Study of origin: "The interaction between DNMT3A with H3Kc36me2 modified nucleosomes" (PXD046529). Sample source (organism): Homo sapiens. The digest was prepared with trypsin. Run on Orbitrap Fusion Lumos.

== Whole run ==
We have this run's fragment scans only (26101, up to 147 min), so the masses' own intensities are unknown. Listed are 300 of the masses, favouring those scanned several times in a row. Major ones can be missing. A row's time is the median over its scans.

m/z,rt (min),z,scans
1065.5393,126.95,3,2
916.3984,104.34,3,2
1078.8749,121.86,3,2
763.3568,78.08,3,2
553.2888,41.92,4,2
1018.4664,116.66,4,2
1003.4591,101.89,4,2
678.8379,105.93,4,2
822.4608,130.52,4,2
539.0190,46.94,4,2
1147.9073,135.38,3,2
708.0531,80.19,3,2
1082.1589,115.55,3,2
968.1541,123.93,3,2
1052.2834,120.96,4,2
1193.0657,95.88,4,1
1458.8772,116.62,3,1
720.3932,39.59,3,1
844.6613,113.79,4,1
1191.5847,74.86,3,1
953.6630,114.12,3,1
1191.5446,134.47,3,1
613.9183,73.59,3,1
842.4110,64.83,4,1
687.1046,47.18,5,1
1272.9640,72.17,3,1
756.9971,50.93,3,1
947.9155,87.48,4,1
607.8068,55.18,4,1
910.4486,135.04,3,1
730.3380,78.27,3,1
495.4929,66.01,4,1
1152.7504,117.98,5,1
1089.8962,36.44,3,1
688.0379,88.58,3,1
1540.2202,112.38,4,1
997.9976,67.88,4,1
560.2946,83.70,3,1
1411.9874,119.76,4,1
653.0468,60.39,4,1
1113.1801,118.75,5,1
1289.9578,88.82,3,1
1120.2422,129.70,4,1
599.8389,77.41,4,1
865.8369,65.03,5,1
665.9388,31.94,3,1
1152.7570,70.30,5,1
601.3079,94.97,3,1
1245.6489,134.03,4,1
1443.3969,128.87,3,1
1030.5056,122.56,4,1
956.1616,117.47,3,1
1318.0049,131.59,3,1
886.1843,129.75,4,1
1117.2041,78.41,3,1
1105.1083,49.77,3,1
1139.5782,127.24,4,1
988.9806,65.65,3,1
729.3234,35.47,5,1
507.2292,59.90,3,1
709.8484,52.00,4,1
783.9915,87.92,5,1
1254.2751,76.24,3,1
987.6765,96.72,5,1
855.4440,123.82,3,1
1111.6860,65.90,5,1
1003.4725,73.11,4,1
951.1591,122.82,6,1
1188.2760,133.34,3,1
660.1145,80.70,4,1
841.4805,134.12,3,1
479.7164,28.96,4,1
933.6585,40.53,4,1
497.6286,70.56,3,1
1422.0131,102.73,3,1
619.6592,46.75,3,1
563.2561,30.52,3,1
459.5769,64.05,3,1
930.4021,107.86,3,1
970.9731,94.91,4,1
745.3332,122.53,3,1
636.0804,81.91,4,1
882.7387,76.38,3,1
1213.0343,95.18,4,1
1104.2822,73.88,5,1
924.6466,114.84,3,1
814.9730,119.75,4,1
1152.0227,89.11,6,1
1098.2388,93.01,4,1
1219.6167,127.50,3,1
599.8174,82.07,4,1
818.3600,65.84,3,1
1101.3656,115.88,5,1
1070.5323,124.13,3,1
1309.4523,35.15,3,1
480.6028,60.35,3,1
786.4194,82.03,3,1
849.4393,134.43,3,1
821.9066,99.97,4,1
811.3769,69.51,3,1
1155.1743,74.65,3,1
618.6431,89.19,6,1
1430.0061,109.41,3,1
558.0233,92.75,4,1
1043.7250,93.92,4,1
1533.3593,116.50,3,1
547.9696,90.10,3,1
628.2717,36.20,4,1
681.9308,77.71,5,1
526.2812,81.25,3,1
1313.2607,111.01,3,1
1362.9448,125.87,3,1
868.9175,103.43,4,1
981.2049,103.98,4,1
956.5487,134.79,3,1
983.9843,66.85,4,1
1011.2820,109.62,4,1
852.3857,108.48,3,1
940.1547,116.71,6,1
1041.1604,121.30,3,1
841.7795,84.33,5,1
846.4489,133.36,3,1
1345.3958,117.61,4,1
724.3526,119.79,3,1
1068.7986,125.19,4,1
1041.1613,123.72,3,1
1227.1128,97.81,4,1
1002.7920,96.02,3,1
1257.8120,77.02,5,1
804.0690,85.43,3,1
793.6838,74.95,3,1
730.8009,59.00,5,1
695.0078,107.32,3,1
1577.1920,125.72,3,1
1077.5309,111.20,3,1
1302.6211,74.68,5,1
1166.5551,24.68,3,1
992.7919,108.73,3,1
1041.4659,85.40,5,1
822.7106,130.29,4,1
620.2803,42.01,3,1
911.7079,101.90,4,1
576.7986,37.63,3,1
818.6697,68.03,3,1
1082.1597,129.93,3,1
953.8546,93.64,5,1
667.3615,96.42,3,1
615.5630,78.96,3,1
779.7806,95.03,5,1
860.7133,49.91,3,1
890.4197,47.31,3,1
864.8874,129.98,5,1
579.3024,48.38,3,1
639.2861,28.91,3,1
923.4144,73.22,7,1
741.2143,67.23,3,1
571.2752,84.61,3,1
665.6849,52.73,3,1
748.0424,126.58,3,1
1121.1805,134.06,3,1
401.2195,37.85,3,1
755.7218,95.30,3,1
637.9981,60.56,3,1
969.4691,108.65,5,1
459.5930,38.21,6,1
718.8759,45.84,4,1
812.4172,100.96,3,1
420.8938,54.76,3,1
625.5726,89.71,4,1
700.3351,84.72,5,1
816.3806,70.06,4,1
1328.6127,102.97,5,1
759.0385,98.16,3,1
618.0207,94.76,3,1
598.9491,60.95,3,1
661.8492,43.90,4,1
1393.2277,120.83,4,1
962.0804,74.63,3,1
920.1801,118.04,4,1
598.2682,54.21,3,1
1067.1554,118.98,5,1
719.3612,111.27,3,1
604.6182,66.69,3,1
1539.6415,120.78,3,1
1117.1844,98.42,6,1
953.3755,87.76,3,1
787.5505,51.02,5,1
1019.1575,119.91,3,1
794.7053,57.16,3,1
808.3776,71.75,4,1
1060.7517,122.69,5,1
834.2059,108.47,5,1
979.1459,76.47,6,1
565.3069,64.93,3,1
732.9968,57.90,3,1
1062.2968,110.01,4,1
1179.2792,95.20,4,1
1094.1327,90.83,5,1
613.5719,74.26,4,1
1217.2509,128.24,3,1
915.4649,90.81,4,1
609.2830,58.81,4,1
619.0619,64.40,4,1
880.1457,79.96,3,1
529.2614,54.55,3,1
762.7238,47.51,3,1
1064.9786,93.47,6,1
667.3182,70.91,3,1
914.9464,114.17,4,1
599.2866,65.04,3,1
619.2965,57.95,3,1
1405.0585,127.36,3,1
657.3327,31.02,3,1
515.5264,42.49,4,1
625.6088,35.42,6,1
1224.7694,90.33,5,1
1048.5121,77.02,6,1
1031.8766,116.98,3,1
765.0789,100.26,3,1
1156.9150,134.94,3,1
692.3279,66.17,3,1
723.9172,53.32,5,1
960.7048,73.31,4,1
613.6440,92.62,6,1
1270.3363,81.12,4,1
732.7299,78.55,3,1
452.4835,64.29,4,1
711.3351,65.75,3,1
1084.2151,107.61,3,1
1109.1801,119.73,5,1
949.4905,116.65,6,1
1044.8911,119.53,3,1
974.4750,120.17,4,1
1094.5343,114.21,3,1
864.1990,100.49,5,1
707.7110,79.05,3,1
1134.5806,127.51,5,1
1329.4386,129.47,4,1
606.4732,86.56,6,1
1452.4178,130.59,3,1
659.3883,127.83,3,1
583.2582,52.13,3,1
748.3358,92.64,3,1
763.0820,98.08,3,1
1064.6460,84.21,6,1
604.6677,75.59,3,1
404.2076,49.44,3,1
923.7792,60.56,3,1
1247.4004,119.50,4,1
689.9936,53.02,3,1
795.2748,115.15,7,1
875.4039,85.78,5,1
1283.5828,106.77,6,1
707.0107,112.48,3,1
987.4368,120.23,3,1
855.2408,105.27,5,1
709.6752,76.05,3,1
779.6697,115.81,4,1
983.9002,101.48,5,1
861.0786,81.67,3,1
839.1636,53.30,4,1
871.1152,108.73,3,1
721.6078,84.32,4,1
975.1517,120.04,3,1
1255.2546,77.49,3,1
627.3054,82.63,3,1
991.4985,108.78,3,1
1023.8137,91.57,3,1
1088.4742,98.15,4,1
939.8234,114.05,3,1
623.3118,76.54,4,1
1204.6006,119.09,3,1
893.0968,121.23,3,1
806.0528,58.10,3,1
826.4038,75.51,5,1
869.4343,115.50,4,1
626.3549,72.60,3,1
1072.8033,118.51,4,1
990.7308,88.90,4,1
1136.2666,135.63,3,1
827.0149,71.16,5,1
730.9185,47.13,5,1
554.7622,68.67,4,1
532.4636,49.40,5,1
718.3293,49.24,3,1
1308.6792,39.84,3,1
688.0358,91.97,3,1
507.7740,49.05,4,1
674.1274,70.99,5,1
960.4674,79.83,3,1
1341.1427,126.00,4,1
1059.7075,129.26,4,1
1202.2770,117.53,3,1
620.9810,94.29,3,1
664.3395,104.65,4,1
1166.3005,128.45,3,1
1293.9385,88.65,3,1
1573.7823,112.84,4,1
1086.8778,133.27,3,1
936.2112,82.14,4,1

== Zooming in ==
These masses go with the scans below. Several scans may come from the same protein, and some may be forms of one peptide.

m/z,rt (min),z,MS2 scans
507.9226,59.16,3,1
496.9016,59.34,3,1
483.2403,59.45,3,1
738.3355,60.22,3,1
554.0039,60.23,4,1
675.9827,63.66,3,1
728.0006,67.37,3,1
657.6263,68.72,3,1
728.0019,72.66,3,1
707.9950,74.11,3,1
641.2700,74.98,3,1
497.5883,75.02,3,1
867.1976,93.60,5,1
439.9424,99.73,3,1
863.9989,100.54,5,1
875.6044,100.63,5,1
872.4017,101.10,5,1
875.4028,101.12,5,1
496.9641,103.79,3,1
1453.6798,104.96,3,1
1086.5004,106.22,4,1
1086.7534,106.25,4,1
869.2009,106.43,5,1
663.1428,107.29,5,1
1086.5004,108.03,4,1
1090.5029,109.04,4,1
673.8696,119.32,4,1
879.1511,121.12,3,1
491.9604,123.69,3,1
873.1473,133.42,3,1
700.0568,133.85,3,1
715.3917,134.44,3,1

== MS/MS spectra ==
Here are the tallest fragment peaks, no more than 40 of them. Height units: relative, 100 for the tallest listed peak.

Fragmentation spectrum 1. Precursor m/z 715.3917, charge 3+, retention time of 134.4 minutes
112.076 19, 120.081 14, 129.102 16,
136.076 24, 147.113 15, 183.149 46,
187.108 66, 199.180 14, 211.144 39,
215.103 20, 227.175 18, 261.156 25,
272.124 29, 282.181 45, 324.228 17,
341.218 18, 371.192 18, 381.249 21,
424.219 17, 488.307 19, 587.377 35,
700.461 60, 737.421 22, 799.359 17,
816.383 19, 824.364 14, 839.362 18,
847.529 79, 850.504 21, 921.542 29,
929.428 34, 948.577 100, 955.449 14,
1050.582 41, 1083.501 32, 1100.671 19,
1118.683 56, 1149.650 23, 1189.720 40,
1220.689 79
Sequence: DVGVDNAGAK[+27.9949]AGLTFLVDLIK
Match confidence: strong, 90%
Alternatives: none in contention
From: Maltose/maltodextrin-binding periplasmic protein (malE, P0AEX9, Escherichia coli)
Peak labels: 120.081 = imm F, 129.102 = y1-H2O, 147.113 = y1, 187.108 = a2, 199.180 = internal LI-CO, 215.103 = b2, 227.175 = internal LI, 272.124 = b3, 371.192 = b4, 488.307 = y4, 587.377 = y5, 700.461 = y6, 799.359 = b9, 847.529 = y7, 948.577 = y8, 955.449 = b10, 1083.501 = b12, 1100.671 = y10-H2O, 1118.683 = y10, 1189.720 = y11

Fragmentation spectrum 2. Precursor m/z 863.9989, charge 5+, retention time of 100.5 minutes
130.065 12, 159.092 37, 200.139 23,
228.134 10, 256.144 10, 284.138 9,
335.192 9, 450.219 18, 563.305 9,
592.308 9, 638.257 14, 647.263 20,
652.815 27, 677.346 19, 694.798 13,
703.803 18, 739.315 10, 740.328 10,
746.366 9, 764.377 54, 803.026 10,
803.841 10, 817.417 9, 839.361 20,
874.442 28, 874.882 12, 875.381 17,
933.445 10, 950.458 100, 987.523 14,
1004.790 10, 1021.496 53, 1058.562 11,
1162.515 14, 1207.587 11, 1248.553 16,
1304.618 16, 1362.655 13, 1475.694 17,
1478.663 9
Sequence: NKHM[+15.9949]NADTDYSIAEAAFNKGETAMTINGPWAWSNIDTSK
Match confidence: strong, 90%
Alternatives: none in contention
From: Maltose/maltodextrin-binding periplasmic protein (malE, P0AEX9, Escherichia coli)
Peak labels: 159.092 = y3-H2O++, 200.139 = internal IN-CO, 228.134 = internal IN, 256.144 = internal PW-CO, 284.138 = internal PW, 335.192 = y3, 450.219 = y4, 563.305 = y5, 638.257 = b11-H2O++, 647.263 = b11++, 652.815 = y11++, 677.346 = y6, 694.798 = b12-H2O++, 703.803 = b12++, 739.315 = b13++, 746.366 = y7-H2O, 764.377 = y7, 803.841 = b14++, 839.361 = b15++, 874.882 = b16++, 875.381 = b16++ isotope, 933.445 = y8-NH3, 950.458 = y8, 1004.790 = b28+++, 1021.496 = y9, 1162.515 = b21++, 1207.587 = y10, 1248.553 = b23++, 1304.618 = y11, 1475.694 = y13

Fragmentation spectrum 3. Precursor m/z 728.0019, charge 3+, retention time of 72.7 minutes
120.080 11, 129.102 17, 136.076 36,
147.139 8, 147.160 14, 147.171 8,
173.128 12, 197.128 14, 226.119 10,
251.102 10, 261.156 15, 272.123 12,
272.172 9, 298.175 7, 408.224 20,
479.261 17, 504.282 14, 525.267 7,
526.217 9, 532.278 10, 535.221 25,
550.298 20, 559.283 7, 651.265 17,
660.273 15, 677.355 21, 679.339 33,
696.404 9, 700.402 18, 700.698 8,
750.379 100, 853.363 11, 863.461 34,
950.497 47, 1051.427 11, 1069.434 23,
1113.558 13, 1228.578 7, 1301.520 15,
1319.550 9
Sequence: [+26.0157]-NKHM[+15.9949]NADTDYSIAEAAFNK
Match confidence: weak, 60%
Alternatives: none in contention
From: Maltose/maltodextrin-binding periplasmic protein (malE, P0AEX9, Escherichia coli), if the peptide is right
Peak labels: 120.080 = imm F, 129.102 = y1-H2O, 136.076 = imm Y, 251.102 = internal YS, 261.156 = y2, 272.123 = internal AEA, 408.224 = y3, 479.261 = y4, 526.217 = b9-H2O++, 535.221 = b9++, 550.298 = y5, 651.265 = b11-H2O++, 660.273 = b11++, 679.339 = y6, 750.379 = y7, 853.363 = b7, 863.461 = y8, 950.497 = y9, 1051.427 = b9-H2O, 1069.434 = b9, 1113.558 = y10, 1228.578 = y11, 1301.520 = b11-H2O

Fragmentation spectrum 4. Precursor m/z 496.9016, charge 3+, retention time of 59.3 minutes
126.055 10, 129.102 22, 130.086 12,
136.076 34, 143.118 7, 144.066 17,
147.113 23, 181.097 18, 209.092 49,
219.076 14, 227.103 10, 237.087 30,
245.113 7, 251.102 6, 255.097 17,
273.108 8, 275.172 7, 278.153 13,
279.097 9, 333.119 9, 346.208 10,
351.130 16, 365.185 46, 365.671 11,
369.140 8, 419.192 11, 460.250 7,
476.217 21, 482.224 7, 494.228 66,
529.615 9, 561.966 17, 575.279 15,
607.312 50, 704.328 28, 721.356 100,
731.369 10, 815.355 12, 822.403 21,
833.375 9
Sequence: YDIKDVGVDNAGAK plus an aluminium ion in place of three protons (+23.958 Da), site not determined
Match confidence: strong, 90%
Alternatives: none in contention
From: Maltose/maltodextrin-binding periplasmic protein (malE, P0AEX9, Escherichia coli)
Peak labels: 129.102 = y1-H2O, 130.086 = y1-NH3, 136.076 = imm Y, 147.113 = y1, 251.102 = a2, 275.172 = y3, 279.097 = b2, 346.208 = y4, 460.250 = y5, 575.279 = y6, 731.369 = y8, 815.355 = b7

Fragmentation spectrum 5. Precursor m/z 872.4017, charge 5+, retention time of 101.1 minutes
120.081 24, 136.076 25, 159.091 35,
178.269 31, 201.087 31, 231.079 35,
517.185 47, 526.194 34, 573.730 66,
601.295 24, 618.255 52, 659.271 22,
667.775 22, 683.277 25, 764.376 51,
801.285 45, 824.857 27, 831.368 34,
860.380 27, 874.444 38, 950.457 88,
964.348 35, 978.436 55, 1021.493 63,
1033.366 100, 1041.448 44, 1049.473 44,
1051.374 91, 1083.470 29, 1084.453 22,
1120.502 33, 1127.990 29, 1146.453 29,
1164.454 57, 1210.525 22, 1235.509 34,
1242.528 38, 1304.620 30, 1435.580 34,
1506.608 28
Sequence: NK[+42.0106]HM[+15.9949]NADTDYSIAEAAFNKGETAMTINGPWAWSNIDTSK
Match confidence: very weak, 20%
Alternatives: [+42.0106]-NKHM[+15.9949]NADTDYSIAEAAFNKGETAMTINGPWAWSNIDTSK - very weak, 10%
Same sequence; the site is what is uncertain.
From: Maltose/maltodextrin-binding periplasmic protein (malE, P0AEX9, Escherichia coli), if the peptide is right
Peak labels under the best match: 120.081 = imm F, 136.076 = imm Y, 159.091 = imm W, 659.271 = b11-H2O++, 764.376 = y7, 824.857 = b14++, 860.380 = b15++, 950.457 = y8, 1021.493 = y9, 1304.620 = y11

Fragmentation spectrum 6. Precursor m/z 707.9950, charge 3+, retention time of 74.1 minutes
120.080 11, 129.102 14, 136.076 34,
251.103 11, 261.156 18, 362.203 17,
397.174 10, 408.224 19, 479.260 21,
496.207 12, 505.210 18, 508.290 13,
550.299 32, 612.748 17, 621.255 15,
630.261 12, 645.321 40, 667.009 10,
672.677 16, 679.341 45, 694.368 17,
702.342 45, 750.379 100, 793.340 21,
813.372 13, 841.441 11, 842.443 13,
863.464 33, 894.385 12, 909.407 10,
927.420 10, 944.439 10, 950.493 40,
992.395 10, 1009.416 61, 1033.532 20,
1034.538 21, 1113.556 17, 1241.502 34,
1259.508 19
Sequence: NKHMNAD[-18.0106]TDYSIAEAAFNK
Match confidence: moderate, 70%
Alternatives: none in contention
From: Maltose/maltodextrin-binding periplasmic protein (malE, P0AEX9, Escherichia coli), if the peptide is right
Peak labels: 120.080 = imm F, 129.102 = y1-H2O, 136.076 = imm Y, 251.103 = internal YS, 261.156 = y2, 397.174 = b7++, 408.224 = y3, 479.260 = y4, 496.207 = b9-H2O++, 505.210 = b9++, 550.299 = y5, 621.255 = b11-H2O++, 630.261 = b11++, 679.341 = y6, 750.379 = y7, 793.340 = b7, 863.464 = y8, 894.385 = b8, 950.493 = y9, 992.395 = b9-NH3, 1009.416 = b9, 1113.556 = y10, 1241.502 = b11-H2O, 1259.508 = b11

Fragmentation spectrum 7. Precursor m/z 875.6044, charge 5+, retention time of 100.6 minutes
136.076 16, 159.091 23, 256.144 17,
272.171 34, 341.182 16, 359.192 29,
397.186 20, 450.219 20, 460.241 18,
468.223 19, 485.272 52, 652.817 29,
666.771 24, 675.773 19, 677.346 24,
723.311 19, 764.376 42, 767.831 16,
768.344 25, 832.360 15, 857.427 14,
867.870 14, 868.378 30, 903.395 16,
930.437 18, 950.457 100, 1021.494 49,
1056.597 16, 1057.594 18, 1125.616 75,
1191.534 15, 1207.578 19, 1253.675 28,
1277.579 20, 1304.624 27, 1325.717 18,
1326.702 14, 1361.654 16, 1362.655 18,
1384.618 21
Sequence: NK[+58.0055]HM[+15.9949]NADTDYSIAEAAFNKGETAMTINGPWAWSNIDTSK
Match confidence: very weak, 25%
Alternatives: NKHM[+15.9949]NADTDYSIAEAAFNK[+58.0055]GETAMTINGPWAWSNIDTSK - very weak, 5%
Same sequence; the site is what is uncertain.
From: Maltose/maltodextrin-binding periplasmic protein (malE, P0AEX9, Escherichia coli), if the peptide is right
Peak labels under the best match: 136.076 = imm Y, 159.091 = imm W, 450.219 = y4, 652.817 = y11++, 677.346 = y6, 764.376 = y7, 868.378 = b15++, 950.457 = y8, 1021.494 = y9, 1191.534 = b21++, 1207.578 = y10, 1277.579 = b23++, 1304.624 = y11, 1361.654 = y12, 1362.655 = y12 isotope, 1384.618 = b25-H2O++

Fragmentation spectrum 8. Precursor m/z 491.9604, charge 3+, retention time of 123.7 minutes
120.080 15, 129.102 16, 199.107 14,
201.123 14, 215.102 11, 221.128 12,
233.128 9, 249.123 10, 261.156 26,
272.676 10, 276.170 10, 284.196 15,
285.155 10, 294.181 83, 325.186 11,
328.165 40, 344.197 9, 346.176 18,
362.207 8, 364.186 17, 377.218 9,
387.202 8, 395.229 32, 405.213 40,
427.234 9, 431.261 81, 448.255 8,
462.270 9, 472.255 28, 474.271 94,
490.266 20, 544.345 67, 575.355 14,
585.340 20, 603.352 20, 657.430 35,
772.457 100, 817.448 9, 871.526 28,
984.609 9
Sequence: AGLTFLVDLIK[+42.0106]NK
Match confidence: strong, 90%
Alternatives: none in contention
From: Maltose/maltodextrin-binding periplasmic protein (malE, P0AEX9, Escherichia coli)
Peak labels: 120.080 = imm F, 129.102 = y1-H2O, 215.102 = internal VD, 221.128 = internal TF-CO, 249.123 = internal TF, 261.156 = y2, 272.676 = y4++, 284.196 = internal IK[+42.0106], 285.155 = internal K[+42.0106]N, 325.186 = b4-H2O, 344.197 = internal LTF-H2O, 362.207 = internal LTF, 431.261 = y3, 462.270 = a5, 472.255 = b5-H2O, 490.266 = b5, 544.345 = y4, 575.355 = a6, 585.340 = b6-H2O, 603.352 = b6, 657.430 = y5, 772.457 = y6, 817.448 = b8, 871.526 = y7, 984.609 = y8

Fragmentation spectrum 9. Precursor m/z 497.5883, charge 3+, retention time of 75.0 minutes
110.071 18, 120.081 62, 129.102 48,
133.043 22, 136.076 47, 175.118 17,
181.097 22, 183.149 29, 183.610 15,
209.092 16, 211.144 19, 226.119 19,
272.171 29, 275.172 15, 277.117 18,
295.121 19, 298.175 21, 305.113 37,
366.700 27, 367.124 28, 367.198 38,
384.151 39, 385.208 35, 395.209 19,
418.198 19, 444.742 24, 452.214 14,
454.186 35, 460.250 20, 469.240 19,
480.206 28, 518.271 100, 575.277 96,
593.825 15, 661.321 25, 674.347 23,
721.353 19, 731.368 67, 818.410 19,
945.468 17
Relative to scan 4, this peptide measures about 2.06 Da heavier. Shared peaks include that scan's y3, y5, y6 and y8.
Sequence: [+26.0157]-YDIKDVGVDNAGAK
Match confidence: strong, 85%
Alternatives: none in contention
From: Maltose/maltodextrin-binding periplasmic protein (malE, P0AEX9, Escherichia coli)
Peak labels: 129.102 = y1-H2O, 136.076 = imm Y, 275.172 = y3, 277.117 = a2, 305.113 = b2, 418.198 = b3, 460.250 = y5, 575.277 = y6, 593.825 = y12++, 661.321 = b5, 674.347 = y7, 731.368 = y8, 945.468 = y10

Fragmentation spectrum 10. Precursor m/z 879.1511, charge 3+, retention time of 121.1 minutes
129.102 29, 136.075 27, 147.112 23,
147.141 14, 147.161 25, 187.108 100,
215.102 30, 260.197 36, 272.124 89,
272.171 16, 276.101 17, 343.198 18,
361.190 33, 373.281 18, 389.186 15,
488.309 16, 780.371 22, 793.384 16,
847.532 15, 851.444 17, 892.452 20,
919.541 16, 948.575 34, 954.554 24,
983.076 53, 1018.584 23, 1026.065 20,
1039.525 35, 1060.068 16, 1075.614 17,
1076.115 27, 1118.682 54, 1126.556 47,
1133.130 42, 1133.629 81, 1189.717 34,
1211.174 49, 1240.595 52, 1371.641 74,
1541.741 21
Relative to scan 1, the neutral mass is about 491.28 Da heavier. Shared peaks include scan 1's y1, y4, y7, y8, y10 and y11.
Sequence: YDIKDVGVDNAGAKAGLTFLVDLIK
Match confidence: strong, 90%
Alternatives: none in contention
From: Maltose/maltodextrin-binding periplasmic protein (malE, P0AEX9, Escherichia coli)
Peak labels: 129.102 = y1-H2O, 136.075 = imm Y, 147.112 = y1, 260.197 = y2, 373.281 = y3, 488.309 = y4, 847.532 = y7, 948.575 = y8, 1118.682 = y10, 1189.717 = y11

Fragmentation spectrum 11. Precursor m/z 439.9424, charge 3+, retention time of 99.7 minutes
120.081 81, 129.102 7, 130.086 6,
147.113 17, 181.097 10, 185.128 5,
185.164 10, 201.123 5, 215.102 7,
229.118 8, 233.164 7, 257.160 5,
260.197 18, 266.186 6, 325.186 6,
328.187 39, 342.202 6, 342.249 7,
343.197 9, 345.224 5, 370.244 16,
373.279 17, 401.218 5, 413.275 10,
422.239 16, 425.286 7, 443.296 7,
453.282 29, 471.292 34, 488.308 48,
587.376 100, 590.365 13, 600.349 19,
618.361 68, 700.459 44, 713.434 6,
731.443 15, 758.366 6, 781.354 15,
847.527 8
Compared with scan 10, the neutral mass is about 1317.63 Da lighter. The peaks in common include that scan's y1, y2, y3, y4 and y7.
Sequence: KAGLTFLVDLIK
Match confidence: very strong, 99%
Alternatives: none in contention
From: Maltose/maltodextrin-binding periplasmic protein (malE, P0AEX9, Escherichia coli)
Peak labels: 120.081 = b3-H2O++, 129.102 = y1-H2O, 130.086 = y1-NH3, 147.113 = y1, 201.123 = internal DL-CO, 215.102 = internal VD, 229.118 = internal DL, 257.160 = b3, 260.197 = y2, 328.187 = internal LVD, 342.202 = internal DLI, 342.249 = a4, 343.197 = internal AGLT, 370.244 = b4, 373.279 = y3, 443.296 = a5, 453.282 = b5-H2O, 471.292 = b5, 488.308 = y4, 587.376 = y5, 590.365 = a6, 600.349 = b6-H2O, 618.361 = b6, 700.459 = y6, 713.434 = b7-H2O, 731.443 = b7, 847.527 = y7

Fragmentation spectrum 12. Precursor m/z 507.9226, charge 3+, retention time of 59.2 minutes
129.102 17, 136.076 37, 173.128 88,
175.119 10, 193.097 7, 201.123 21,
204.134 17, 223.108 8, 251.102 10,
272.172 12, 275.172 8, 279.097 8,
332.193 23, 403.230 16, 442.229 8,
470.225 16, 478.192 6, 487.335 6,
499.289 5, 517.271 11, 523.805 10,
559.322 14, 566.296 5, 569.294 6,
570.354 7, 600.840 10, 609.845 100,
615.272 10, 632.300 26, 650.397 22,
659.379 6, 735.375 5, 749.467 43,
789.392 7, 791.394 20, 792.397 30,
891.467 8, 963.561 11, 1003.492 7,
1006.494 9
Sequence: no peptide assigned

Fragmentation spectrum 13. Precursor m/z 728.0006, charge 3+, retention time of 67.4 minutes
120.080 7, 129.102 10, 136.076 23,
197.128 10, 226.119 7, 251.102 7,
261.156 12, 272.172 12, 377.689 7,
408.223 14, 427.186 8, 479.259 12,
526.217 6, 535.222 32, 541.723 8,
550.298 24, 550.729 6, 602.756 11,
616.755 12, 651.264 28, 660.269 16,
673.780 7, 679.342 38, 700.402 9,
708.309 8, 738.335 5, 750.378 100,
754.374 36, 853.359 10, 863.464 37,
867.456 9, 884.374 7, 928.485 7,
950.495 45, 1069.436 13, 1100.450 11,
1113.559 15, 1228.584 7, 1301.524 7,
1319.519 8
Sequence: NK[+42.0106]HMNADTDYSIAEAAFNK
Match confidence: weak, 60%
Alternatives: [+42.0106]-NKHMNADTDYSIAEAAFNK - very weak, 20%
Same sequence; the site is what is uncertain.
From: Maltose/maltodextrin-binding periplasmic protein (malE, P0AEX9, Escherichia coli), if the peptide is right
Peak labels under the best match: 120.080 = imm F, 129.102 = y1-H2O, 136.076 = imm Y, 251.102 = internal YS, 261.156 = y2, 408.223 = y3, 427.186 = b7++, 479.259 = y4, 526.217 = b9-H2O++, 535.222 = b9++, 550.298 = y5, 616.755 = b10++, 651.264 = b11-H2O++, 660.269 = b11++, 679.342 = y6, 738.335 = b6, 750.378 = y7, 853.359 = b7, 863.464 = y8, 950.495 = y9, 1069.436 = b9, 1113.559 = y10, 1228.584 = y11, 1301.524 = b11-H2O

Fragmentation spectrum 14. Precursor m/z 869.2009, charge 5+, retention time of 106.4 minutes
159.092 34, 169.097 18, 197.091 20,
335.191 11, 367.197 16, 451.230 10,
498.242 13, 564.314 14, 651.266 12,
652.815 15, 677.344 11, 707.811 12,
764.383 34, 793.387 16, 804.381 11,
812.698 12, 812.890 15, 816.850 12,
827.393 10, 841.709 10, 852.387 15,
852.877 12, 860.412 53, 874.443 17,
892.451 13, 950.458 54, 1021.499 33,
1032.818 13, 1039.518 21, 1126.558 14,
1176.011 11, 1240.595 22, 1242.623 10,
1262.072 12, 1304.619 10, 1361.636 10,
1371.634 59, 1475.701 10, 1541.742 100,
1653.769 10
Sequence: NK[+42.0106]HMNADTDYSIAEAAFNKGETAMTINGPWAWSNIDTSK
Match confidence: very weak, 15%
Alternatives: [+42.0106]-NKHMNADTDYSIAEAAFNKGETAMTINGPWAWSNIDTSK - very weak, 10%
Same sequence; the site is what is uncertain.
From: Maltose/maltodextrin-binding periplasmic protein (malE, P0AEX9, Escherichia coli), if the peptide is right
Peak labels under the best match: 159.092 = y3-H2O++, 335.191 = y3, 651.266 = b11-H2O++, 652.815 = y11++, 677.344 = y6, 707.811 = b12-H2O++, 764.383 = y7, 816.850 = b14++, 852.387 = b15++, 950.458 = y8, 1021.499 = y9, 1304.619 = y11, 1361.636 = y12, 1475.701 = y13

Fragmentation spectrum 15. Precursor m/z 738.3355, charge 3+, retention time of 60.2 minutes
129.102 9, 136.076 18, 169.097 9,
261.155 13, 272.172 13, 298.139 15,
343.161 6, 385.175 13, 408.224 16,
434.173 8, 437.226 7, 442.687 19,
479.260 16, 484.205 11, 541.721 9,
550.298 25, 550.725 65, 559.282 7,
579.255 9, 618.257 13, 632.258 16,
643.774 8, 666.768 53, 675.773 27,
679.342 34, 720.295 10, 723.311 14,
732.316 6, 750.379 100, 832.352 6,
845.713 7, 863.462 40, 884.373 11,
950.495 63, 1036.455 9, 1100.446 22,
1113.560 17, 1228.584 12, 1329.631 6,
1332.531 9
Sequence: [+57.0215]-NKHM[+15.9949]NADTDYSIAEAAFNK
Match confidence: very weak, 30%
Alternatives: NK[+57.0215]HM[+15.9949]NADTDYSIAEAAFNK - very weak, 30%; NKH[+57.0215]M[+15.9949]NADTDYSIAEAAFNK - very weak, 10%
Same sequence; the site is what is uncertain.
From: Maltose/maltodextrin-binding periplasmic protein (malE, P0AEX9, Escherichia coli), if the peptide is right
Peak labels under the best match: 129.102 = y1-H2O, 136.076 = imm Y, 261.155 = y2, 272.172 = a2, 343.161 = internal AEAA, 385.175 = b6++, 408.224 = y3, 434.173 = b7-NH3++, 437.226 = b3, 442.687 = b7++, 479.260 = y4, 484.205 = b8-H2O++, 541.721 = b9-H2O++, 550.298 = y5, 550.725 = b9++, 632.258 = b10++, 666.768 = b11-H2O++, 675.773 = b11++, 679.342 = y6, 723.311 = b12-H2O++, 732.316 = b12++, 750.379 = y7, 832.352 = b14++, 863.462 = y8, 884.373 = b7, 950.495 = y9, 1100.446 = b9, 1113.560 = y10, 1228.584 = y11, 1329.631 = y12, 1332.531 = b11-H2O

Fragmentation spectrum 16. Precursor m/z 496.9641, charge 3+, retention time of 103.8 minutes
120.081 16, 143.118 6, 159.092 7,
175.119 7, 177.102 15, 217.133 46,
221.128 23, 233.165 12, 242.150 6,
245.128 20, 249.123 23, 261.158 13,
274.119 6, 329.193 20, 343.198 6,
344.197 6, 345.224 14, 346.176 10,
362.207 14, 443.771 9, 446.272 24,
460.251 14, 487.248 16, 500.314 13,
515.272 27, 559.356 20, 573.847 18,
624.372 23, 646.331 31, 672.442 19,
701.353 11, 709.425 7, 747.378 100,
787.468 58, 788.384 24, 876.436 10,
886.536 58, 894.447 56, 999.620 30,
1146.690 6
Compared with scan 8, the neutral mass is about 15.01 Da heavier. Recurring here: that scan's y2. Moved by the same mass: that scan's y3 to 446.272, y4 to 559.356, y5 to 672.442, y6 to 787.468, y7 to 886.536.
Sequence: AGLTFLVDLIK[+57.0215]NK
Match confidence: strong, 85%
Alternatives: none in contention
From: Maltose/maltodextrin-binding periplasmic protein (malE, P0AEX9, Escherichia coli)
Peak labels: 120.081 = imm F, 242.150 = b3, 261.158 = y2, 343.198 = b4, 344.197 = internal LTF-H2O, 362.207 = internal LTF, 443.771 = y7++, 446.272 = y3, 500.314 = y8++, 559.356 = y4, 573.847 = y9++, 624.372 = y10++, 672.442 = y5, 709.425 = y12++, 787.468 = y6, 886.536 = y7, 999.620 = y8, 1146.690 = y9

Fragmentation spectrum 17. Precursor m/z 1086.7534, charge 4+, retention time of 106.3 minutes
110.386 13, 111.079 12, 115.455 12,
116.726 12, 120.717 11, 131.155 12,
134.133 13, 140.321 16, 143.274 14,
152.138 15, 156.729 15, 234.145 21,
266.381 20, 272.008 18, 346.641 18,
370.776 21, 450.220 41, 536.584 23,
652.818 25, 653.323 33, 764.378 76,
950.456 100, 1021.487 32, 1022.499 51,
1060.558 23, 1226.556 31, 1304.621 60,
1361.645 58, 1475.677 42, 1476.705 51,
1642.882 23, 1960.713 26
Sequence: NKHMNADTDYSIAEAAFNK[+42.0106]GETAMTINGPWAWSNIDTSK at M+2
Match confidence: weak, 40%
Alternatives: NK[+42.0106]HMNADTDYSIAEAAFNKGETAMTINGPWAWSNIDTSK at M+2 - very weak, 35%; [+42.0106]-NKHMNADTDYSIAEAAFNKGETAMTINGPWAWSNIDTSK at M+2 - very weak, 10%
Same sequence; the site is what is uncertain.
From: Maltose/maltodextrin-binding periplasmic protein (malE, P0AEX9, Escherichia coli)
Peak labels under the best match: 234.145 = y2, 450.220 = y4, 652.818 = y11++, 653.323 = y11++ isotope, 764.378 = y7, 950.456 = y8, 1021.487 = y9, 1022.499 = y28+++, 1304.621 = y11, 1361.645 = y12, 1475.677 = y13, 1476.705 = y27++

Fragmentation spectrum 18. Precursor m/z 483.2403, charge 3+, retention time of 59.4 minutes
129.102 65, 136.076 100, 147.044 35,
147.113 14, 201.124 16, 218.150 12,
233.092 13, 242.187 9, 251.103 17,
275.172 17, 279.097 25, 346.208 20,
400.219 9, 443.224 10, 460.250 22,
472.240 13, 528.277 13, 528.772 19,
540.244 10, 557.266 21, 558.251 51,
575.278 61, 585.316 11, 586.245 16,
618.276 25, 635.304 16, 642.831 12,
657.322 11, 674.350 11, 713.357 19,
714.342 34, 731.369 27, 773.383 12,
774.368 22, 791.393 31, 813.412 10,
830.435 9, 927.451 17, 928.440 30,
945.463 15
Sequence: not identified

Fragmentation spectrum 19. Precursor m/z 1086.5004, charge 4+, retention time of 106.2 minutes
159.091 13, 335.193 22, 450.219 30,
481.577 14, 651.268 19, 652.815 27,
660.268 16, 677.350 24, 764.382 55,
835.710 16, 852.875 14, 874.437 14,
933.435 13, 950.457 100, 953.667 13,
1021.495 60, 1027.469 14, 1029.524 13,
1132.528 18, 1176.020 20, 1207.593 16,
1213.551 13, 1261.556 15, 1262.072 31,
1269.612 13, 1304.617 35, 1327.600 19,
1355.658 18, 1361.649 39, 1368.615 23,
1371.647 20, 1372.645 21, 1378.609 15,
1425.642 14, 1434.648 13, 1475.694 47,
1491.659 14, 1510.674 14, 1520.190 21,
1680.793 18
Sequence: unknown

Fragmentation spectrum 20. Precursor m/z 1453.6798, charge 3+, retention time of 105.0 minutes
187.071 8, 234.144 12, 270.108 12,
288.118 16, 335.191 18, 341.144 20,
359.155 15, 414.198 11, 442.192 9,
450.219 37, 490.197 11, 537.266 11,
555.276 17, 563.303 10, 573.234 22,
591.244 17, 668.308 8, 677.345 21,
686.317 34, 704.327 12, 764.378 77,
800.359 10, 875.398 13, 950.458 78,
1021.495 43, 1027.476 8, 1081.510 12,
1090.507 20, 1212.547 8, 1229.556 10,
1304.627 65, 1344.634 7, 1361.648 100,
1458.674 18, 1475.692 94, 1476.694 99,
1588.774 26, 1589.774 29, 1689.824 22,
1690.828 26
Sequence: NKHM[+15.9949]NADTDYSIAEAAFNK[+42.0106]GETAMTINGPWAWSNIDTSK at M+1
Match confidence: moderate, 70%
Alternatives: none in contention
From: Maltose/maltodextrin-binding periplasmic protein (malE, P0AEX9, Escherichia coli), if the peptide is right
Peak labels: 187.071 = internal AD, 234.144 = y2, 270.108 = internal ADT-H2O, 288.118 = internal ADT, 335.191 = y3, 359.155 = internal GETA, 450.219 = y4, 563.303 = y5, 677.345 = y6, 764.378 = y7, 950.458 = y8, 1021.495 = y9, 1304.627 = y11, 1361.648 = y12, 1458.674 = y13-NH3, 1475.692 = y13, 1476.694 = y27++, 1588.774 = y14, 1589.774 = y14 isotope, 1689.824 = y15, 1690.828 = y15 isotope

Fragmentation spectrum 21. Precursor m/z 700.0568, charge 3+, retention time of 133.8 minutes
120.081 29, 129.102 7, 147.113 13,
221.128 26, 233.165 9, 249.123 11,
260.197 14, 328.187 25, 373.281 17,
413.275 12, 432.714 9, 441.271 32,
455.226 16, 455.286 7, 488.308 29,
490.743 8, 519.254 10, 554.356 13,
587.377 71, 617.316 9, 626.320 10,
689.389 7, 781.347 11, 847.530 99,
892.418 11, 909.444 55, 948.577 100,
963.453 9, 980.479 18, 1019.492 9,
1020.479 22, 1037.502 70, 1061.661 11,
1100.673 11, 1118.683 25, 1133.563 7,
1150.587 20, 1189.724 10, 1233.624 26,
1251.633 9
Sequence: DVGVD[-18.0106]NAGAKAGLTFLVDLIK
Match confidence: weak, 40%
Alternatives: D[-18.0106]VGVDNAGAKAGLTFLVDLIK - weak, 40%
Same sequence; the site is what is uncertain.
From: Maltose/maltodextrin-binding periplasmic protein (malE, P0AEX9, Escherichia coli)
Peak labels under the best match: 120.081 = imm F, 129.102 = y1-H2O, 147.113 = y1, 221.128 = internal TF-CO, 249.123 = internal TF, 260.197 = y2, 328.187 = internal LVD, 373.281 = y3, 441.271 = internal LVDL, 455.226 = b10++, 488.308 = y4, 490.743 = b11++, 519.254 = b12++, 587.377 = y5, 617.316 = b14-H2O++, 626.320 = b14++, 781.347 = b9, 847.530 = y7, 892.418 = b10-NH3, 909.444 = b10, 948.577 = y8, 963.453 = b11-NH3, 980.479 = b11, 1019.492 = b12-H2O, 1020.479 = b12-NH3, 1037.502 = b12, 1061.661 = y9, 1100.673 = y10-H2O, 1118.683 = y10, 1133.563 = b13-NH3, 1150.587 = b13, 1189.724 = y11, 1233.624 = b14-H2O, 1251.633 = b14

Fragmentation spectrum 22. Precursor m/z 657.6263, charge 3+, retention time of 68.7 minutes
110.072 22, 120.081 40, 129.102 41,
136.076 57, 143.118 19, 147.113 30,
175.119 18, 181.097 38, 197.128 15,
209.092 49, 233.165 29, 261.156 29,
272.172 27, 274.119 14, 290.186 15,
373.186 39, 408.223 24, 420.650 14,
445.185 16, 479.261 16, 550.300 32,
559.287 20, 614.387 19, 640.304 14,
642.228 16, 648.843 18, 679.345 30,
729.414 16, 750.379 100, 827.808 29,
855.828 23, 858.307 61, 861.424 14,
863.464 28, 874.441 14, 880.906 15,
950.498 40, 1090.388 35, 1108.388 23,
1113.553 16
Sequence: [+57.0215]-HM[+15.9949]NADTDYSIAEAAFNK
Match confidence: very weak, 30%
Alternatives: H[+57.0215]M[+15.9949]NADTDYSIAEAAFNK - very weak, 25%; HM[+15.9949]NAD[+57.0215]TDYSIAEAAFNK - very weak, 20%
Same sequence; the site is what is uncertain.
From: Maltose/maltodextrin-binding periplasmic protein (malE, P0AEX9, Escherichia coli), if the peptide is right
Peak labels under the best match: 110.072 = imm H, 120.081 = imm F, 129.102 = y1-H2O, 136.076 = imm Y, 147.113 = y1, 261.156 = y2, 408.223 = y3, 420.650 = b7-H2O++, 479.261 = y4, 550.300 = y5, 642.228 = b5, 679.345 = y6, 750.379 = y7, 858.307 = b7, 863.464 = y8, 950.498 = y9, 1090.388 = b9-H2O, 1108.388 = b9, 1113.553 = y10

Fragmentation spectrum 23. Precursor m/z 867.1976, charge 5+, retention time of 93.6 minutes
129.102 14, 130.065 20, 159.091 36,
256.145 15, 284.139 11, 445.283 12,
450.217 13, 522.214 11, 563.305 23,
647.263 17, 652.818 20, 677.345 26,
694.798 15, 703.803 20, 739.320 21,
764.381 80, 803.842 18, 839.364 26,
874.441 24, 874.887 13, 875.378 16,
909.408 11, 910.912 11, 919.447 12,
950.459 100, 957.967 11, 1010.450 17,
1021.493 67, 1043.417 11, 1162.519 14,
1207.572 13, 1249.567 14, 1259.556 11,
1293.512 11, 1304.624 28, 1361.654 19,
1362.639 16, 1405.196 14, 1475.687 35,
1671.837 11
Relative to scan 2, this peptide measures about 15.99 Da heavier. The peaks in common include that scan's y6, y7, y8, y9, y10, y11, y11++ and y13.
Sequence: NKHM[+15.9949]NADTDYSIAEAAFNKGETAM[+15.9949]TINGPWAWSNIDTSK
Match confidence: strong, 90%
Alternatives: none in contention
From: Maltose/maltodextrin-binding periplasmic protein (malE, P0AEX9, Escherichia coli)
Peak labels: 129.102 = y1-H2O, 159.091 = y3-H2O++, 256.145 = internal PW-CO, 284.139 = internal PW, 450.217 = y4, 522.214 = b9++, 563.305 = y5, 647.263 = b11++, 652.818 = y11++, 677.345 = y6, 694.798 = b12-H2O++, 703.803 = b12++, 739.320 = b13++, 764.381 = y7, 803.842 = b14++, 839.364 = b15++, 874.887 = b16++, 950.459 = y8, 1021.493 = y9, 1043.417 = b9, 1162.519 = b21++, 1207.572 = y10, 1293.512 = b11, 1304.624 = y11, 1361.654 = y12, 1475.687 = y13, 1671.837 = y15-H2O

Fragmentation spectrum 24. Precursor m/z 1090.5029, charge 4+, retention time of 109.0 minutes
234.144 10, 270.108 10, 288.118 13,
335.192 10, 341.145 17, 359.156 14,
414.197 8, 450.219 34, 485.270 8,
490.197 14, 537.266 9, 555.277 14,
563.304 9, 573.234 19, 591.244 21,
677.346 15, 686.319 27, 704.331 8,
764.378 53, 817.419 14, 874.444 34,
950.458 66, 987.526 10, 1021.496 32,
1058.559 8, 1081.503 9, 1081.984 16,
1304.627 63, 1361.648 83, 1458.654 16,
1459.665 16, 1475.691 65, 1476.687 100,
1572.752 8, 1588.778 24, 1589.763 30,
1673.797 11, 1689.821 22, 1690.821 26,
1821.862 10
Sequence: NK[+42.0106]HM[+15.9949]NADTDYSIAEAAFNKGETAMTINGPWAWSNIDTSK at M+1
Match confidence: very weak, 35%
Alternatives: NKHM[+15.9949]NADTDYSIAEAAFNK[+42.0106]GETAMTINGPWAWSNIDTSK at M+1 - very weak, 30%; [+42.0106]-NKHM[+15.9949]NADTDYSIAEAAFNKGETAMTINGPWAWSNIDTSK at M+1 - very weak, 15%; NKHMNADTDYSIAEAAFNK[+42.0106]GETAM[+15.9949]TINGPWAWSNIDTSK at M+1 - very weak, 10%
Same sequence; the site is what is uncertain.
From: Maltose/maltodextrin-binding periplasmic protein (malE, P0AEX9, Escherichia coli)
Peak labels under the best match: 234.144 = y2, 270.108 = internal ADT-H2O, 288.118 = internal ADT, 335.192 = y3, 359.156 = internal GETA, 450.219 = y4, 563.304 = y5, 677.346 = y6, 764.378 = y7, 950.458 = y8, 1021.496 = y9, 1081.984 = b19-NH3++, 1304.627 = y11, 1361.648 = y12, 1458.654 = y13-NH3, 1459.665 = y13-NH3 isotope, 1475.691 = y13, 1476.687 = y13 isotope, 1588.778 = y14, 1689.821 = y15, 1690.821 = y15 isotope

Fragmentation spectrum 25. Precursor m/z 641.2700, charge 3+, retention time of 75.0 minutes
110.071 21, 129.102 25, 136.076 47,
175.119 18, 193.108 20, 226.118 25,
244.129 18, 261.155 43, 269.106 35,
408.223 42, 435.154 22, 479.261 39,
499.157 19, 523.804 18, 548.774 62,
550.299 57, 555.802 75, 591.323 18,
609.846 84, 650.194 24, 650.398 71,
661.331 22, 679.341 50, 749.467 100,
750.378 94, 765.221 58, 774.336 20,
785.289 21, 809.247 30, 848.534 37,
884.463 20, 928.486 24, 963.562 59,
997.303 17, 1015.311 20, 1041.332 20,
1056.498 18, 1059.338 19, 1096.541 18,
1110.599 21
Sequence: HMNADTDYSIAEAAFNK with an aluminium ion in place of three protons (+23.958 Da); the site is not settled
Match confidence: strong, 90%
Alternatives: none in contention
From: Maltose/maltodextrin-binding periplasmic protein (malE, P0AEX9, Escherichia coli)
Peak labels: 110.071 = imm H, 129.102 = y1-H2O, 136.076 = imm Y, 244.129 = y2-NH3, 261.155 = y2, 269.106 = b2, 408.223 = y3, 479.261 = y4, 548.774 = y10-NH3++, 550.299 = y5, 661.331 = y6-H2O, 679.341 = y6, 750.378 = y7, 809.247 = b7, 1041.332 = b9-H2O, 1059.338 = b9

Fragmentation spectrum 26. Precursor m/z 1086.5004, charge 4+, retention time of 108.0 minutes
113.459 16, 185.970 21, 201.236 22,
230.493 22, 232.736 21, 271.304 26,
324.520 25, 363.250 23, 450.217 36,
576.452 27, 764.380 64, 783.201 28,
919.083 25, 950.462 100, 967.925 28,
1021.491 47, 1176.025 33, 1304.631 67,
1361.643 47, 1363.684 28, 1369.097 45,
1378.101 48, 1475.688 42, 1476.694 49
Sequence: N[+0.9840]KHMNADTDYSIAEAAFNK[+42.0106]GETAMTINGPWAWSNIDTSK
Match confidence: very weak, 20%
Alternatives: NKHMNADTDYSIAEAAFNK[+42.0106]GETAMTINGPWAWSNIDTSK at M+1 - very weak, 20%; NKHMN[+0.9840]ADTDYSIAEAAFNK[+42.0106]GETAMTINGPWAWSNIDTSK - very weak, 20%; NK[+42.0106]HMNADTDYSIAEAAFNKGETAMTINGPWAWSNIDTSK at M+1 - very weak, 15%
From: Maltose/maltodextrin-binding periplasmic protein (malE, P0AEX9, Escherichia coli), if the peptide is right
Peak labels under the best match: 450.217 = y4, 764.380 = y7, 919.083 = b25+++, 950.462 = y8, 1021.491 = y9, 1176.025 = b21++, 1304.631 = y11, 1361.643 = y12, 1369.097 = b25-H2O++, 1378.101 = b25++, 1475.688 = y13, 1476.694 = y27++

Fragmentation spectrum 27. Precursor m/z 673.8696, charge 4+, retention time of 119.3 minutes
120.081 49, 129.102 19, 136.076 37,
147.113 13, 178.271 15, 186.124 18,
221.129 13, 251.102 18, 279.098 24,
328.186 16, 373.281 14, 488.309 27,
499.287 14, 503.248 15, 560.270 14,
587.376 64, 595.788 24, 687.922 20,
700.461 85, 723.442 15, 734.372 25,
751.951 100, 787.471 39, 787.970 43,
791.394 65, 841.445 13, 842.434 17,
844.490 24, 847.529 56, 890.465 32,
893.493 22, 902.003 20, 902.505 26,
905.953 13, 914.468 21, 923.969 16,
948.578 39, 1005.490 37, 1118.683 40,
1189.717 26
Compared with scan 10, this peptide measures about 57.02 Da heavier. Shared peaks include that scan's y1, y3, y4, y7, y8, y10 and y11.
Sequence: YDIKDVGVDNAGAK[+57.0215]AGLTFLVDLIK
Match confidence: strong, 90%
Alternatives: none in contention
From: Maltose/maltodextrin-binding periplasmic protein (malE, P0AEX9, Escherichia coli)
Peak labels: 120.081 = imm F, 129.102 = y1-H2O, 136.076 = imm Y, 147.113 = y1, 251.102 = a2, 279.098 = b2, 328.186 = internal LVD, 373.281 = y3, 488.309 = y4, 503.248 = b9++, 560.270 = b10++, 587.376 = y5, 595.788 = b11++, 687.922 = y12++, 700.461 = y6, 723.442 = y13++, 734.372 = b6, 751.951 = y14++, 787.471 = y15++, 787.970 = y15++ isotope, 791.394 = b7, 844.490 = y16++, 847.529 = y7, 890.465 = b8, 893.493 = y17-NH3++, 902.003 = y17++, 902.505 = y17++ isotope, 914.468 = b18-H2O++, 948.578 = y8, 1005.490 = b9, 1118.683 = y10, 1189.717 = y11

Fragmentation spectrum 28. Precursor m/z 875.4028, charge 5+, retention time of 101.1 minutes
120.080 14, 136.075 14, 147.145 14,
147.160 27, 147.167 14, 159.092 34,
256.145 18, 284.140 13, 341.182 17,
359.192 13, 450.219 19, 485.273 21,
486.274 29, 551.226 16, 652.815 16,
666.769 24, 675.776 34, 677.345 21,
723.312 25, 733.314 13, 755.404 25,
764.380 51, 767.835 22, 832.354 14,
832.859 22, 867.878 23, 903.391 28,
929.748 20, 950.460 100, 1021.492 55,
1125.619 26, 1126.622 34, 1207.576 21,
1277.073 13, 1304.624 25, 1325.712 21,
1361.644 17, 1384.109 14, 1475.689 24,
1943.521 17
Sequence: NK[+57.0215]HM[+15.9949]NADTDYSIAEAAFNKGETAMTINGPWAWSNIDTSK
Match confidence: very weak, 15%
Alternatives: NKH[+57.0215]M[+15.9949]NADTDYSIAEAAFNKGETAMTINGPWAWSNIDTSK - very weak, 5%; NKHM[+15.9949]NAD[+57.0215]TDYSIAEAAFNKGETAMTINGPWAWSNIDTSK - very weak, 5%; NKHM[+15.9949]NADTD[+57.0215]YSIAEAAFNKGETAMTINGPWAWSNIDTSK - very weak, 5%
Same sequence; the site is what is uncertain.
From: Maltose/maltodextrin-binding periplasmic protein (malE, P0AEX9, Escherichia coli), if the peptide is right
Peak labels under the best match: 120.080 = imm F, 136.075 = imm Y, 159.092 = y3-H2O++, 256.145 = internal PW-CO, 284.140 = internal PW, 450.219 = y4, 652.815 = y11++, 666.769 = b11-H2O++, 675.776 = b11++, 677.345 = y6, 723.312 = b12-H2O++, 764.380 = y7, 767.835 = b13++, 832.354 = b14++, 832.859 = b14++ isotope, 867.878 = b15++, 903.391 = b16++, 950.460 = y8, 1021.492 = y9, 1207.576 = y10, 1277.073 = b23++, 1304.624 = y11, 1361.644 = y12, 1384.109 = b25-H2O++, 1475.689 = y13

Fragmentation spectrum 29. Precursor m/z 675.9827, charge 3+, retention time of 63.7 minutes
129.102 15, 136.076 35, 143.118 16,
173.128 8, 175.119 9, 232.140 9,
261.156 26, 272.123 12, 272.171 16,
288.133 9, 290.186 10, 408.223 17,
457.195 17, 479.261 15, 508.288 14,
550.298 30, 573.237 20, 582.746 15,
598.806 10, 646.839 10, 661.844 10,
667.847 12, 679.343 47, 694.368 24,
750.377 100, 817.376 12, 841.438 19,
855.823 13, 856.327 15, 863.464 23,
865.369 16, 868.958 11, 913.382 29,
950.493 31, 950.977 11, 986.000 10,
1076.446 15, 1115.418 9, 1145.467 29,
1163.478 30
Relative to scan 25, this peptide measures about 104.14 Da heavier. Recurring here: that scan's y2, y3, y4, y5, y6 and y7. Moved by the same mass: scan 25's b7 to 913.382 (b8 here), b9 to 1163.478 (b10 here).
Sequence: KHMNADTDYSIAEAAFNK
Match confidence: very strong, 99%
Alternatives: none in contention
From: Maltose/maltodextrin-binding periplasmic protein (malE, P0AEX9, Escherichia coli)
Peak labels: 129.102 = y1-H2O, 136.076 = imm Y, 261.156 = y2, 272.123 = internal AEA, 408.223 = y3, 457.195 = b8++, 479.261 = y4, 550.298 = y5, 573.237 = b10-H2O++, 679.343 = y6, 750.377 = y7, 863.464 = y8, 913.382 = b8, 950.493 = y9, 1076.446 = b9, 1145.467 = b10-H2O, 1163.478 = b10

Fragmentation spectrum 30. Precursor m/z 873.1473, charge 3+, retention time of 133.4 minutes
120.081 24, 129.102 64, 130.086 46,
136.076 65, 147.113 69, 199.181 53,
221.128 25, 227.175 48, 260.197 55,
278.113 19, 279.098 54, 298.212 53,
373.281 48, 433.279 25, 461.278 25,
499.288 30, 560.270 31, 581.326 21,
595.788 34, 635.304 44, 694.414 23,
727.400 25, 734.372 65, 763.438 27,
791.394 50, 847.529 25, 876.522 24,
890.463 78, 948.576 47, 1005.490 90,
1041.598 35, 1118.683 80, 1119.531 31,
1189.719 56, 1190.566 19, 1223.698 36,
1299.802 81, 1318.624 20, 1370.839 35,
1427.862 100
Sequence: unknown

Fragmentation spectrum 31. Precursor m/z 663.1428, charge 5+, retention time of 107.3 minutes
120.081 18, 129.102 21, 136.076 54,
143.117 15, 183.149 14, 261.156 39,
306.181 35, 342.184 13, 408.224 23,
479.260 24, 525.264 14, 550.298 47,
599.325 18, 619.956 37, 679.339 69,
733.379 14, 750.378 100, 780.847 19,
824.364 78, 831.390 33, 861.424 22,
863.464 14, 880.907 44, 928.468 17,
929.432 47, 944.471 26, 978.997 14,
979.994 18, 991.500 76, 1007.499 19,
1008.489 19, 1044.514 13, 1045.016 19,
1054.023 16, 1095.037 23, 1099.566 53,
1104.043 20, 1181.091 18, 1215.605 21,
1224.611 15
Sequence: AGLTFLVDLIKNKHMNADTDYSIAEAAFNK at M+1
Match confidence: strong, 90%
Alternatives: none in contention
From: Maltose/maltodextrin-binding periplasmic protein (malE, P0AEX9, Escherichia coli)
Peak labels: 120.081 = imm F, 129.102 = y1-H2O, 136.076 = imm Y, 261.156 = y2, 408.224 = y3, 479.260 = y4, 550.298 = y5, 679.339 = y6, 733.379 = b20+++, 750.378 = y7, 863.464 = y8, 1099.566 = b20++, 1181.091 = b21++, 1215.605 = b22-H2O++, 1224.611 = b22++

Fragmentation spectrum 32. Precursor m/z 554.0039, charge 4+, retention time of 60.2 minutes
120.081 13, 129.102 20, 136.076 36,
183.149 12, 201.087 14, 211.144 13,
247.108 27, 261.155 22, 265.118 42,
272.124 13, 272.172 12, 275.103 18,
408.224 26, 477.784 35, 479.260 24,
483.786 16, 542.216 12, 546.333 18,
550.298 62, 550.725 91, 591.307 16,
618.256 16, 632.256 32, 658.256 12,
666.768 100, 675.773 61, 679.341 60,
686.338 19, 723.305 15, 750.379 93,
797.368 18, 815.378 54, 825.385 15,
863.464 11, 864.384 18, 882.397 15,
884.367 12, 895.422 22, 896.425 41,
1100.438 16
Sequence: NK[+57.0215]HM[+15.9949]NADTDYSIAEAAFNK
Match confidence: very weak, 25%
Alternatives: [+57.0215]-NKHM[+15.9949]NADTDYSIAEAAFNK - very weak, 25%; NKH[+57.0215]M[+15.9949]NADTDYSIAEAAFNK - very weak, 10%; NKHM[+15.9949]NAD[+57.0215]TDYSIAEAAFNK - very weak, 10%
Same sequence; the site is what is uncertain.
From: Maltose/maltodextrin-binding periplasmic protein (malE, P0AEX9, Escherichia coli), if the peptide is right
Peak labels under the best match: 120.081 = imm F, 129.102 = y1-H2O, 136.076 = imm Y, 201.087 = internal AE, 261.155 = y2, 272.124 = internal AEA, 272.172 = a2, 408.224 = y3, 479.260 = y4, 542.216 = b9-NH3++, 550.298 = y5, 550.725 = b9++, 632.256 = b10++, 666.768 = b11-H2O++, 675.773 = b11++, 679.341 = y6, 723.305 = b12-H2O++, 750.379 = y7, 815.378 = y15++, 863.464 = y8, 884.367 = b7, 1100.438 = b9

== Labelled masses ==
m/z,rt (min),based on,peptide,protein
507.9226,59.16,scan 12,not assigned,-
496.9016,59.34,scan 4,YDIKDVGVDNAGAK with an aluminium ion in place of three protons (+23.958 Da) (unlocalised),malE
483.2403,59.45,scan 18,not assigned,-
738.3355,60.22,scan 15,[+57.0215]-NKHM[+15.9949]NADTDYSIAEAAFNK (only a guess),"malE, if the peptide is right"
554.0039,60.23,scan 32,NK[+57.0215]HM[+15.9949]NADTDYSIAEAAFNK (only a guess),"malE, if the peptide is right"
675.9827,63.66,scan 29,KHMNADTDYSIAEAAFNK,malE
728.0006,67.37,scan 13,NK[+42.0106]HMNADTDYSIAEAAFNK (uncertain),"malE, if the peptide is right"
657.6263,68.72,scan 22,[+57.0215]-HM[+15.9949]NADTDYSIAEAAFNK (only a guess),"malE, if the peptide is right"
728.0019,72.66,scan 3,[+26.0157]-NKHM[+15.9949]NADTDYSIAEAAFNK (uncertain),"malE, if the peptide is right"
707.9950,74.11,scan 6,NKHMNAD[-18.0106]TDYSIAEAAFNK (uncertain),"malE, if the peptide is right"
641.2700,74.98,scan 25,HMNADTDYSIAEAAFNK + an aluminium ion in place of three protons (+23.958 Da) (site open),malE
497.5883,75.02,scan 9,[+26.0157]-YDIKDVGVDNAGAK,malE
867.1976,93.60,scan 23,NKHM[+15.9949]NADTDYSIAEAAFNKGETAM[+15.9949]TINGPWAWSNIDTSK,malE
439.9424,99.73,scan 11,KAGLTFLVDLIK,malE
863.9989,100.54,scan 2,NKHM[+15.9949]NADTDYSIAEAAFNKGETAMTINGPWAWSNIDTSK,malE
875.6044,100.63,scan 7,NK[+58.0055]HM[+15.9949]NADTDYSIAEAAFNKGETAMTINGPWAWSNIDTSK (only a guess),"malE, if the peptide is right"
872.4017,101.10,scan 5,NK[+42.0106]HM[+15.9949]NADTDYSIAEAAFNKGETAMTINGPWAWSNIDTSK (only a guess),"malE, if the peptide is right"
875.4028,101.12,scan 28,NK[+57.0215]HM[+15.9949]NADTDYSIAEAAFNKGETAMTINGPWAWSNIDTSK (only a guess),"malE, if the peptide is right"
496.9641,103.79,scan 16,AGLTFLVDLIK[+57.0215]NK,malE
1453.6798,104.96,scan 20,NKHM[+15.9949]NADTDYSIAEAAFNK[+42.0106]GETAMTINGPWAWSNIDTSK at M+1 (uncertain),"malE, if the peptide is right"
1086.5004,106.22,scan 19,not assigned,-
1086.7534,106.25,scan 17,NKHMNADTDYSIAEAAFNK[+42.0106]GETAMTINGPWAWSNIDTSK at M+2 (site uncertain),malE
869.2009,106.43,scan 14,NK[+42.0106]HMNADTDYSIAEAAFNKGETAMTINGPWAWSNIDTSK (only a guess),"malE, if the peptide is right"
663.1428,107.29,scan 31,AGLTFLVDLIKNKHMNADTDYSIAEAAFNK at M+1,malE
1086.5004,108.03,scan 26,N[+0.9840]KHMNADTDYSIAEAAFNK[+42.0106]GETAMTINGPWAWSNIDTSK (only a guess),"malE, if the peptide is right"
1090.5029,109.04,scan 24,NK[+42.0106]HM[+15.9949]NADTDYSIAEAAFNKGETAMTINGPWAWSNIDTSK at M+1 (site uncertain),malE
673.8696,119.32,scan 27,YDIKDVGVDNAGAK[+57.0215]AGLTFLVDLIK,malE
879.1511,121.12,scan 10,YDIKDVGVDNAGAKAGLTFLVDLIK,malE
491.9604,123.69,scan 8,AGLTFLVDLIK[+42.0106]NK,malE
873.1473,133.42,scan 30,not assigned,-
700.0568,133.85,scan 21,DVGVD[-18.0106]NAGAKAGLTFLVDLIK (site uncertain),malE
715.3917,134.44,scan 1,DVGVDNAGAK[+27.9949]AGLTFLVDLIK,malE

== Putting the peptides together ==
- Scans 1, 2, 4, 8, 9, 10, 11, 16, 17, 21, 23, 24, 25, 27, 29 and 31: 9 peptides of Maltose/maltodextrin-binding periplasmic protein (malE, P0AEX9, Escherichia coli). These scans cover residues 202-265 of its 396 residues. Scans 3, 5, 6, 7, 13, 14, 15, 20, 22, 26, 28 and 32 may belong here too.